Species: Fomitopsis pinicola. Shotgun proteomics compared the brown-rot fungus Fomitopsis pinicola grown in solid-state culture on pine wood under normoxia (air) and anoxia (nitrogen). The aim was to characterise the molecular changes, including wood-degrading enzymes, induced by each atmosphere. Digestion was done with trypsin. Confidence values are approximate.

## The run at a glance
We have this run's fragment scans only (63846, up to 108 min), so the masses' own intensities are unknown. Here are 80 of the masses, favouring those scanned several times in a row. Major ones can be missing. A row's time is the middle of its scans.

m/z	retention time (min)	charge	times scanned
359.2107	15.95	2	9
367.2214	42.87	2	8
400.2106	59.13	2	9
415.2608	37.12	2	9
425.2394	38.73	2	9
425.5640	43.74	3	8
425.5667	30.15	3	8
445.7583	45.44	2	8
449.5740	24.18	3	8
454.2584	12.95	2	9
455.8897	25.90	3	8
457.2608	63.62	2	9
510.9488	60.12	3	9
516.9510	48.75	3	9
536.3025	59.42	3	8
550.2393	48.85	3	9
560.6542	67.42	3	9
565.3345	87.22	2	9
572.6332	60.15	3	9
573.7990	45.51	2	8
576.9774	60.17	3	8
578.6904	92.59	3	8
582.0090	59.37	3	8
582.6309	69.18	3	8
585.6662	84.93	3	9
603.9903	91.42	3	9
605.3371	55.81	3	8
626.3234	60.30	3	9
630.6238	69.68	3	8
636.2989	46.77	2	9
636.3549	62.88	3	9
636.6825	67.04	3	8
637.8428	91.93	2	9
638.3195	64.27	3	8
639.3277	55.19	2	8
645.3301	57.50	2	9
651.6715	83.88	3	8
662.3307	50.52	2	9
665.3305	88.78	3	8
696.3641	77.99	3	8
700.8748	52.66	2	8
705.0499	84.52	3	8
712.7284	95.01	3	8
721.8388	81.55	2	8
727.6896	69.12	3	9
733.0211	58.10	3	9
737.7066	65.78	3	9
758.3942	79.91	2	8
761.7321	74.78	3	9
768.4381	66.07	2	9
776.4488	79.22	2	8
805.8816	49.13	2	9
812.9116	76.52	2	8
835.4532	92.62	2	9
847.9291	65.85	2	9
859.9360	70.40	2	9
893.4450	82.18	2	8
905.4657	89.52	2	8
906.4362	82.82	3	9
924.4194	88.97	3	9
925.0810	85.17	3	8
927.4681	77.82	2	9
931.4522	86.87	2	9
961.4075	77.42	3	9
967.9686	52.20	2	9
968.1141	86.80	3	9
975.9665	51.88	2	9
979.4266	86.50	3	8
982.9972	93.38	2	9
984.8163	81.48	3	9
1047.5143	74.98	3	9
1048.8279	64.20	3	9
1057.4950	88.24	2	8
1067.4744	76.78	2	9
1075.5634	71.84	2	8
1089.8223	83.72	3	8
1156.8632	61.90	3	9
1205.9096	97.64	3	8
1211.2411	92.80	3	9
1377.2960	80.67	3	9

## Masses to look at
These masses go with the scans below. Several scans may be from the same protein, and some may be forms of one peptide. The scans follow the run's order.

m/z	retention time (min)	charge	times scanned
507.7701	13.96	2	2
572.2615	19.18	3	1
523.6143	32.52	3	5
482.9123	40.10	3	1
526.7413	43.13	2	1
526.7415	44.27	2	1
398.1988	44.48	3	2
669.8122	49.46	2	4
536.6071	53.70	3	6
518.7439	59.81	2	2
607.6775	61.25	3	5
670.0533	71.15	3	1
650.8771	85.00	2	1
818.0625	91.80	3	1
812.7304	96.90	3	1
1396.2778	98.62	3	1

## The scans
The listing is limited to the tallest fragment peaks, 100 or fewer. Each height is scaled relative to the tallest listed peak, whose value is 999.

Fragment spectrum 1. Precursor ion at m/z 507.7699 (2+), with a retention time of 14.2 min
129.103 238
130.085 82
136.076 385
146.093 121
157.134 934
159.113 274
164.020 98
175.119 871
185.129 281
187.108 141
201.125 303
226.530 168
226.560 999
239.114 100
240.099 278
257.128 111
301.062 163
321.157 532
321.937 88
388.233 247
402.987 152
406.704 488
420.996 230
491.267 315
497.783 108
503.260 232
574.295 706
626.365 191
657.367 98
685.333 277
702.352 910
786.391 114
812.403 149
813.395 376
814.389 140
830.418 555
ID: ALQQADNVR
ID confidence: confident, 99%
Next best: n/a
Annotation:
| m/z | ion |
|---|---|
| 157.134 | a2 |
| 175.119 | y1 |
| 185.129 | b2 |
| 388.233 | y3 |
| 406.704 | y7-H2O++ |
| 503.260 | y4 |
| 574.295 | y5 |
| 685.333 | y6-NH3 |
| 702.352 | y6 |
| 812.403 | y7-H2O |
| 813.395 | y7-NH3 |
| 830.418 | y7 |

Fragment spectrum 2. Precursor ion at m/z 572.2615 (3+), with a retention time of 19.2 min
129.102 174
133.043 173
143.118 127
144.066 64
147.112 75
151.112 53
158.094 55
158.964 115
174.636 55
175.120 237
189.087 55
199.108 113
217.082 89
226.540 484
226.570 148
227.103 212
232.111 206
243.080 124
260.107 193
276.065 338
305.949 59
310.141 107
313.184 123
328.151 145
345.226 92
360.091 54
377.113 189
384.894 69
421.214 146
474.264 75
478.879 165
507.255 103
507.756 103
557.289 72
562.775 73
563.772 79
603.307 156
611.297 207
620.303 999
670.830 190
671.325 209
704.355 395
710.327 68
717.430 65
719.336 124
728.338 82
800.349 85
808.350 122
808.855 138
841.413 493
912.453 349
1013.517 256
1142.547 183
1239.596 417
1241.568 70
ID: VC[Carbamidomethyl]DTPETAHTEEGIR
ID confidence: confident, 99%
Next best: n/a
Annotation:
| m/z | ion |
|---|---|
| 133.043 | immonium C(cam) |
| 158.094 | y1-NH3 |
| 175.120 | y1 |
| 189.087 | internal DT-CO |
| 199.108 | internal TP |
| 217.082 | internal DT |
| 227.103 | internal PE |
| 232.111 | a2 |
| 260.107 | b2 |
| 276.065 | internal C[Carbamidomethyl]D |
| 310.141 | internal TPE-H2O |
| 328.151 | internal TPE |
| 345.226 | y3 |
| 377.113 | internal C[Carbamidomethyl]DT |
| 421.214 | y7++ |
| 474.264 | y4 |
| 507.255 | y9++ |
| 507.756 | y9++ M+1 |
| 562.775 | y10-H2O++ |
| 603.307 | y5 |
| 611.297 | y11-H2O++ |
| 620.303 | y11++ |
| 670.830 | y12++ |
| 704.355 | y6 |
| 719.336 | y13-H2O++ |
| 728.338 | y13++ |
| 808.350 | y14++ |
| 808.855 | y14++ M+1 |
| 841.413 | y7 |
| 912.453 | y8 |
| 1013.517 | y9 |
| 1142.547 | y10 |
| 1239.596 | y11 |

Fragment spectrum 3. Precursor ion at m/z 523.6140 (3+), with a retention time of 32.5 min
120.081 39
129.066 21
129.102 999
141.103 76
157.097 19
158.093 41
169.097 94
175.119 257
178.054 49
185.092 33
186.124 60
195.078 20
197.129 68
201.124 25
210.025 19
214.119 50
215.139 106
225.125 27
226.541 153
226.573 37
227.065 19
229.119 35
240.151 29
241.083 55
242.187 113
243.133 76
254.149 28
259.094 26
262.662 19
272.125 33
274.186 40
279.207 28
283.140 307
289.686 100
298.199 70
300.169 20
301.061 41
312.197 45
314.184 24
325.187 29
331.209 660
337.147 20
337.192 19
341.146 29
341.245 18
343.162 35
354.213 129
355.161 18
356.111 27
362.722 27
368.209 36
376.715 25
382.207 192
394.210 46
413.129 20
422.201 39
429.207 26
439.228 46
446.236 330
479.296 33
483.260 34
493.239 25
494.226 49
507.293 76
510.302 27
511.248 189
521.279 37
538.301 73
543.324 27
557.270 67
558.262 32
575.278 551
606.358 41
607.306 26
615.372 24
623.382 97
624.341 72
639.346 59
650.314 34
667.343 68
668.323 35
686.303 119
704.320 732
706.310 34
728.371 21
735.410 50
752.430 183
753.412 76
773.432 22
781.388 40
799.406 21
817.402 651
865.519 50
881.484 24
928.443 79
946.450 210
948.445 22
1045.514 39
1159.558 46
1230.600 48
ID: IKPANVELEEDGVR
ID confidence: confident, 99%
Next best: n/a
Annotation:
| m/z | ion |
|---|---|
| 129.102 | internal GV-CO |
| 141.103 | internal PA-CO |
| 157.097 | internal GV |
| 158.093 | y1-NH3 |
| 169.097 | internal PA |
| 175.119 | y1 |
| 186.124 | internal NV-CO |
| 197.129 | b4-NH3++ |
| 201.124 | internal VE-CO |
| 214.119 | internal NV |
| 215.139 | internal EL-CO |
| 225.125 | internal EL-H2O |
| 229.119 | internal VE |
| 241.083 | internal EE-H2O |
| 242.187 | b2 |
| 243.133 | internal EL |
| 254.149 | b5-NH3++ |
| 259.094 | internal EE |
| 262.662 | b5++ |
| 272.125 | internal DGV |
| 274.186 | y2 |
| 283.140 | internal PAN |
| 312.197 | b6++ |
| 314.184 | y3-NH3 |
| 331.209 | y3 |
| 343.162 | internal NVE |
| 368.209 | b7-NH3++ |
| 376.715 | b7++ |
| 382.207 | internal PANV |
| 429.207 | y4-NH3 |
| 446.236 | y4 |
| 507.293 | b5-NH3 |
| 511.248 | internal PANVE |
| 557.270 | y5-H2O |
| 575.278 | y5 |
| 606.358 | b6-NH3 |
| 623.382 | b6 |
| 686.303 | y6-H2O |
| 704.320 | y6 |
| 728.371 | y13++ |
| 735.410 | b7-NH3 |
| 752.430 | b7 |
| 817.402 | y7 |
| 865.519 | b8 |
| 928.443 | y8-H2O |
| 946.450 | y8 |
| 1045.514 | y9 |
| 1159.558 | y10 |
| 1230.600 | y11 |

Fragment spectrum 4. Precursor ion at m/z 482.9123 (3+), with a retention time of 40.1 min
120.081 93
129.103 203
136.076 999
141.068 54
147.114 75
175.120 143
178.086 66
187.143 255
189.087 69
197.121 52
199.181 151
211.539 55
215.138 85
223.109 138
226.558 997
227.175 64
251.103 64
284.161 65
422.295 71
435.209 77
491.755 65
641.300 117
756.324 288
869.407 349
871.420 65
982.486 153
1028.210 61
ID: YSTIILDEAHER
ID confidence: confident, 99%
Next best: n/a
Annotation:
| m/z | ion |
|---|---|
| 136.076 | immonium Y |
| 175.120 | y1 |
| 187.143 | internal TI-CO |
| 189.087 | internal ST |
| 199.181 | internal II-CO |
| 215.138 | internal TI |
| 223.109 | a2 |
| 227.175 | internal II |
| 251.103 | b2 |
| 435.209 | y7++ |
| 491.755 | y8++ |
| 641.300 | y5 |
| 756.324 | y6 |
| 869.407 | y7 |
| 982.486 | y8 |

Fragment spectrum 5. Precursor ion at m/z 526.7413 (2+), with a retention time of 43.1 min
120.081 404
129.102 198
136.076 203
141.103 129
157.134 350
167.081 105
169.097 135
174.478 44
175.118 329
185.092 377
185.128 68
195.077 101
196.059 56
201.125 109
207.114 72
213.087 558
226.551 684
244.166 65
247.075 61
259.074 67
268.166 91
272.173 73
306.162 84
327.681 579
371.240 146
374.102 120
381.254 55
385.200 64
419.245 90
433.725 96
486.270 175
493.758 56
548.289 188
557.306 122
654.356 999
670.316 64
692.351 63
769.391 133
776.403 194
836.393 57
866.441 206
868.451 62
ID: EM[Oxidation]DIELMR
ID confidence: fairly confident, 90%
Next best: n/a
Annotation:
| m/z | ion |
|---|---|
| 175.118 | y1 |
| 213.087 | b2-CH4SO |
| 259.074 | b2-H2O |
| 306.162 | y2 |
| 374.102 | b3-H2O |
| 419.245 | y3 |
| 548.289 | y4 |
| 776.403 | y6 |
Likely also present: ALPDPADVPR [z=2] - b2 185.128, y2 272.173, y3 371.240, y4 486.270, y5 557.306, y6 654.356, y7 769.391, y8 866.441

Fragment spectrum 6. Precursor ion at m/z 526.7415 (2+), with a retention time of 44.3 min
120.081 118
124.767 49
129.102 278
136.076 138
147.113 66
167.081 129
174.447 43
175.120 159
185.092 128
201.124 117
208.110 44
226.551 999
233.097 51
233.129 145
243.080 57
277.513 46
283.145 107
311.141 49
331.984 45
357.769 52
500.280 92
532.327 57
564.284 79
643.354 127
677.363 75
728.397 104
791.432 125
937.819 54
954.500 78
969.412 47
ID: EMDIELM[Oxidation]R
ID confidence: fairly confident, 90%
Next best: n/a
Annotation:
| m/z | ion |
|---|---|
| 175.120 | y1 |
| 233.097 | a2 |
| 243.080 | b2-H2O |
| 500.280 | y4-CH4SO |
| 564.284 | y4 |
| 677.363 | y5 |
| 728.397 | y6-CH4SO |

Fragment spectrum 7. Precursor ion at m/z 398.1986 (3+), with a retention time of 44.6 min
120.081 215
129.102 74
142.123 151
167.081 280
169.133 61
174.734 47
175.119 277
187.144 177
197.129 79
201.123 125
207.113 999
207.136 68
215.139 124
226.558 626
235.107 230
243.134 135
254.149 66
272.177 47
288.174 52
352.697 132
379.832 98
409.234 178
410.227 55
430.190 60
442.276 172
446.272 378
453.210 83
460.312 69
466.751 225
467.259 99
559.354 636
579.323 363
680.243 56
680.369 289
ID: EMDIELMRR
ID confidence: fairly confident, 90%
Next best: n/a
Annotation:
| m/z | ion |
|---|---|
| 175.119 | y1 |
| 288.174 | y4++ |
| 352.697 | y5++ |
| 409.234 | y6++ |
| 466.751 | y7++ |

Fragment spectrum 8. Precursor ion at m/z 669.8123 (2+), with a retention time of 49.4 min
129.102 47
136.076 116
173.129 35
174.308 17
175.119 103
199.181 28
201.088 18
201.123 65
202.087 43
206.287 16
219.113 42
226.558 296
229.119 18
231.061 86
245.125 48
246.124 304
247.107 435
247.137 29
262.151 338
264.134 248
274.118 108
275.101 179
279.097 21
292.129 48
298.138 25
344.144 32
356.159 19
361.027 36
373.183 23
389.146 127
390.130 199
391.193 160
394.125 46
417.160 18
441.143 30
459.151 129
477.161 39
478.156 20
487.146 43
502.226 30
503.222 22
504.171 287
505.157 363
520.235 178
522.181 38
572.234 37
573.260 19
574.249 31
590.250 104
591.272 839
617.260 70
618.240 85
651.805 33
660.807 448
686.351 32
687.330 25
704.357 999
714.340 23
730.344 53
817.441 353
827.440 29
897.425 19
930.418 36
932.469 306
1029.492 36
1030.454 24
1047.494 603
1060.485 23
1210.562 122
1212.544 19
ID: QYDDILAEESR
ID confidence: confident, 99%
Next best: n/a
Annotation:
| m/z | ion |
|---|---|
| 136.076 | immonium Y |
| 175.119 | y1 |
| 201.088 | internal AE |
| 201.123 | internal DI-CO |
| 229.119 | internal DI |
| 231.061 | internal DD |
| 245.125 | y2-NH3 |
| 262.151 | y2 |
| 264.134 | a2 |
| 274.118 | b2-H2O |
| 275.101 | b2-NH3 |
| 279.097 | internal YD |
| 292.129 | b2 |
| 344.144 | internal DDI |
| 373.183 | y3-H2O |
| 389.146 | b3-H2O |
| 390.130 | b3-NH3 |
| 391.193 | y3 |
| 394.125 | internal YDD |
| 417.160 | internal AEES |
| 502.226 | y4-H2O |
| 504.171 | b4-H2O |
| 505.157 | b4-NH3 |
| 520.235 | y4 |
| 522.181 | b4 |
| 573.260 | y5-H2O |
| 574.249 | y5-NH3 |
| 591.272 | y5 |
| 617.260 | b5-H2O |
| 618.240 | b5-NH3 |
| 660.807 | prec-H2O++ |
| 686.351 | y6-H2O |
| 687.330 | y6-NH3 |
| 704.357 | y6 |
| 730.344 | b6-H2O |
| 817.441 | y7 |
| 930.418 | b8-H2O |
| 932.469 | y8 |
| 1029.492 | y9-H2O |
| 1047.494 | y9 |
| 1210.562 | y10 |

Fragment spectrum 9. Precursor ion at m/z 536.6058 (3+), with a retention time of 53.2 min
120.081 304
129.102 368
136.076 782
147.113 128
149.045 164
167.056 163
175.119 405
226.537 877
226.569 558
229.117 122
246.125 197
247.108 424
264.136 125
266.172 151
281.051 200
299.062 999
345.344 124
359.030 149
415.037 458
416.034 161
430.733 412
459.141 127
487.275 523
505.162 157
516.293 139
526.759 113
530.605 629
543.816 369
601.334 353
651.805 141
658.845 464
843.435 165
ID: QYDDILAEESRIR
ID confidence: confident, 99%
Next best: n/a
Annotation:
| m/z | ion |
|---|---|
| 136.076 | immonium Y |
| 175.119 | y1 |
| 229.117 | internal DI |
| 264.136 | a2 |
| 266.172 | y4++ |
| 430.733 | y7++ |
| 487.275 | y8++ |
| 530.605 | prec-H2O+++ |
| 543.816 | y9++ |
| 601.334 | y10++ |
| 651.805 | b11-H2O++ |
| 658.845 | y11++ |
| 843.435 | y7-NH3 |

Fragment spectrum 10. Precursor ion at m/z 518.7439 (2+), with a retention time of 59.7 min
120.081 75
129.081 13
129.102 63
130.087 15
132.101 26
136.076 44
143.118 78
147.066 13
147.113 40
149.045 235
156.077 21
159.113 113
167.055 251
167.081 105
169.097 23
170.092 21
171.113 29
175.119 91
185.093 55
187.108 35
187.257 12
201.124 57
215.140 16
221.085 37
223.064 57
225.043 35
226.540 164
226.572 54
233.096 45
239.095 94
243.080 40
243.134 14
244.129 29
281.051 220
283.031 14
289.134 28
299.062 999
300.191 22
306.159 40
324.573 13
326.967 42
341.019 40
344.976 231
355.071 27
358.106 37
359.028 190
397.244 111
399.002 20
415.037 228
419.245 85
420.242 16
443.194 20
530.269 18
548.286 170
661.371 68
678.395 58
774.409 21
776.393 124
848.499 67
Compared with scan 5, the neutral mass is about 15.99 Da lighter. The peaks in common include scan 5's y1, y2, y3, y4 and y6.
ID: EMDIELMR
ID confidence: confident, 99%
Next best: n/a
Annotation:
| m/z | ion |
|---|---|
| 175.119 | y1 |
| 233.096 | a2 |
| 243.080 | b2-H2O |
| 289.134 | y2-NH3 |
| 306.159 | y2 |
| 358.106 | b3-H2O |
| 419.245 | y3 |
| 530.269 | y4-H2O |
| 548.286 | y4 |
| 661.371 | y5 |
| 776.393 | y6 |

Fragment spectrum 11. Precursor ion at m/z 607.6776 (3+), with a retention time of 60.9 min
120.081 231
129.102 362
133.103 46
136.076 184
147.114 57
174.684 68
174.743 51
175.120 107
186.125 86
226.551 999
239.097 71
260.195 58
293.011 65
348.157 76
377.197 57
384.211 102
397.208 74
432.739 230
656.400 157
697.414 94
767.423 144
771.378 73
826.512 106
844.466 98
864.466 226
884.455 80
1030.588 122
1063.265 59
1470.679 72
ID: VHALLYFIPPTGHSLR
ID confidence: fairly confident, 90%
Next best: n/a
Annotation:
| m/z | ion |
|---|---|
| 120.081 | immonium F |
| 136.076 | immonium Y |
| 175.120 | y1 |
| 384.211 | y7++ |
| 432.739 | y8++ |
| 697.414 | b6 |
| 767.423 | y7 |
| 844.466 | b7 |
| 864.466 | y8 |

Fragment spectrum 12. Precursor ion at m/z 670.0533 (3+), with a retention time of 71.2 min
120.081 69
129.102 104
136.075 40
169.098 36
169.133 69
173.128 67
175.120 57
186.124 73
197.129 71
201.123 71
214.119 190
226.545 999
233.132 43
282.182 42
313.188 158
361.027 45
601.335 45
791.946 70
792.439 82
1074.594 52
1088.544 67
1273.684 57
ID: VNVIPVIGKADSLTPSELR
ID confidence: fairly confident, 90%
Next best: n/a
Annotation:
| m/z | ion |
|---|---|
| 175.120 | y1 |
| 186.124 | a2 |
| 214.119 | b2 |
| 313.188 | b3 |
| 601.335 | y5 |
| 791.946 | y15++ |
| 1088.544 | y10 |
| 1273.684 | y12 |

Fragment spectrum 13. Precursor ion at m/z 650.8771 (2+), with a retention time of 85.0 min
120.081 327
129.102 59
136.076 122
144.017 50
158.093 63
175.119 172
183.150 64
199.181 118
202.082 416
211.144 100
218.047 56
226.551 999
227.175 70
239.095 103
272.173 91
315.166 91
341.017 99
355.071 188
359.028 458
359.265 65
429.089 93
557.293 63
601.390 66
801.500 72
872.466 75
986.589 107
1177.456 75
ID: SNLANTVLELVK
ID confidence: fairly confident, 90%
Next best: n/a
Annotation:
| m/z | ion |
|---|---|
| 129.102 | y1-H2O |
| 202.082 | b2 |
| 315.166 | b3 |
| 359.265 | y3 |
| 601.390 | y5 |
| 801.500 | y7 |
| 986.589 | y9 |

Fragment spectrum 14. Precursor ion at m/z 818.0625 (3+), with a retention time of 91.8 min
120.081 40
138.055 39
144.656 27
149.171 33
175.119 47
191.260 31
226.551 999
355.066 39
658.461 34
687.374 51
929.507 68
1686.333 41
ID: AM[Oxidation]MPFSIVGSEEEVEIDGQLVR
ID confidence: doubtful, 30%
Next best: AMM[Oxidation]PFSIVGSEEEVEIDGQLVR (doubtful, 30%)
Annotation under the best match:
| m/z | ion |
|---|---|
| 120.081 | immonium F |
| 175.119 | y1 |
| 687.374 | y6 |
| 929.507 | y8 |

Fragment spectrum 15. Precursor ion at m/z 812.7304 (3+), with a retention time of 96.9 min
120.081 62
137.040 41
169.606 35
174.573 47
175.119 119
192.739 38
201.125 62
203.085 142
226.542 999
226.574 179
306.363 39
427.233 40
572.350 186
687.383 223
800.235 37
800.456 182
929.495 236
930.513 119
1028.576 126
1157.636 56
ID: AMMPFSIVGSEEEVEIDGQLVR
ID confidence: fairly confident, 90%
Next best: n/a
Annotation:
| m/z | ion |
|---|---|
| 120.081 | immonium F |
| 175.119 | y1 |
| 201.125 | internal SI |
| 203.085 | b2 |
| 572.350 | y5 |
| 687.383 | y6 |
| 800.456 | y7 |
| 929.495 | y8 |
| 1028.576 | y9 |
| 1157.636 | y10 |

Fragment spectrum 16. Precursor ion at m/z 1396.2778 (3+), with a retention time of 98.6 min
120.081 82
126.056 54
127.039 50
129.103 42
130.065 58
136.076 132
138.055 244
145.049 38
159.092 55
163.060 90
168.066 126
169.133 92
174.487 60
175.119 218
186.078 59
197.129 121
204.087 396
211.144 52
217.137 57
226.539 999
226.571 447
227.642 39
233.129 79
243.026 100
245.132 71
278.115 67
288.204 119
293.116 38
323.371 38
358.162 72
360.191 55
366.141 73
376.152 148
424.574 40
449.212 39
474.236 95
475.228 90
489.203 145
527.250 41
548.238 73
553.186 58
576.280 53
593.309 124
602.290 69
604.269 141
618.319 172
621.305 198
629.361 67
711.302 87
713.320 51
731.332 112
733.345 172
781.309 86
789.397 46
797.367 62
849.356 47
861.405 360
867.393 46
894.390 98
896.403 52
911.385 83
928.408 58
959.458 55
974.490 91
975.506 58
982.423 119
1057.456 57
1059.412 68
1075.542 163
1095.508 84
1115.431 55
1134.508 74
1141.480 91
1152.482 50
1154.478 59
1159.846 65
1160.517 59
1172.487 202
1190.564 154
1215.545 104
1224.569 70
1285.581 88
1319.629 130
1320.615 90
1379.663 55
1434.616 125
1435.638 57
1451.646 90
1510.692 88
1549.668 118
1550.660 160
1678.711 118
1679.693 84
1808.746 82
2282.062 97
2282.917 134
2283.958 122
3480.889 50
ID: IMEDIEYYDIPVYNFPYDVEEDDEDTIQDNSELR
ID confidence: confident, 99%
Next best: n/a
Annotation:
| m/z | ion |
|---|---|
| 120.081 | immonium F |
| 136.076 | immonium Y |
| 175.119 | y1 |
| 217.137 | a2 |
| 245.132 | b2 |
| 288.204 | y2 |
| 358.162 | internal EDI |
| 360.191 | internal PVY |
| 376.152 | internal PYD |
| 474.236 | internal PVYN |
| 489.203 | b4 |
| 602.290 | b5 |
| 618.319 | y5 |
| 621.305 | internal PVYNF |
| 713.320 | b6-H2O |
| 731.332 | b6 |
| 733.345 | y6 |
| 861.405 | y7 |
| 894.390 | b7 |
| 974.490 | y8 |
| 1057.456 | b8 |
| 1075.542 | y9 |
| 1141.480 | y19++ |
| 1154.478 | b9-H2O |
| 1172.487 | b9 |
| 1190.564 | y10 |
| 1285.581 | b10 |
| 1319.629 | y11 |
| 1434.616 | y12 |
| 1451.646 | y24++ |
| 1549.668 | y13 |
| 1550.660 | y13 M+1 |
| 1678.711 | y14 |

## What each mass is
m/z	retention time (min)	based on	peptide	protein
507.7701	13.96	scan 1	ALQQADNVR	RNA helicase (S8E5H6)
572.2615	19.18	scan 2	VC[Carbamidomethyl]DTPETAHTEEGIR	Septin-type G domain-containing protein (S8EGC6)
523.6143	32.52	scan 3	IKPANVELEEDGVR	Septin-type G domain-containing protein (S8EGC6)
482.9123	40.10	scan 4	YSTIILDEAHER	RNA helicase (S8E5H6)
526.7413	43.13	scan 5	EM[Oxidation]DIELMR	Septin-type G domain-containing protein (S8EGC6)
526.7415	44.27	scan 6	EMDIELM[Oxidation]R	Septin-type G domain-containing protein (S8EGC6)
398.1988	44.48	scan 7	EMDIELMRR	Septin-type G domain-containing protein (S8EGC6)
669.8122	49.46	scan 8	QYDDILAEESR	Septin-type G domain-containing protein (S8EGC6)
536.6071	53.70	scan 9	QYDDILAEESRIR	Septin-type G domain-containing protein (S8EGC6)
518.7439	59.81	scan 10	EMDIELMR	Septin-type G domain-containing protein (S8EGC6)
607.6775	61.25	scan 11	VHALLYFIPPTGHSLR	Septin-type G domain-containing protein (S8EGC6)
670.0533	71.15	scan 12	VNVIPVIGKADSLTPSELR	Septin-type G domain-containing protein (S8EGC6)
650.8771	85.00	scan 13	SNLANTVLELVK	RNA helicase (S8E5H6)
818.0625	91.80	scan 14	AM[Oxidation]MPFSIVGSEEEVEIDGQLVR (only a guess)	Septin-type G domain-containing protein (S8EGC6), if the peptide is right
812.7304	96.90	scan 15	AMMPFSIVGSEEEVEIDGQLVR	Septin-type G domain-containing protein (S8EGC6)
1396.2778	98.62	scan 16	IMEDIEYYDIPVYNFPYDVEEDDEDTIQDNSELR	Septin-type G domain-containing protein (S8EGC6)

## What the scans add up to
- Scans 1, 4 and 13: 3 peptides of RNA helicase (FOMPIDRAFT_1147083, S8E5H6, Fomitopsis schrenkii). These scans cover residues 185-196, 446-457 and 594-602 of its 782 residues.
- Scans 2, 3, 5, 6, 7, 8, 9, 10, 11, 12, 15 and 16: 10 peptides of Septin-type G domain-containing protein (FOMPIDRAFT_1021904, S8EGC6, Fomitopsis schrenkii). These scans cover residues 47-75, 106-118, 128-152, 157-175 and 181-236 of its 367 residues. Scan 14 may belong here too.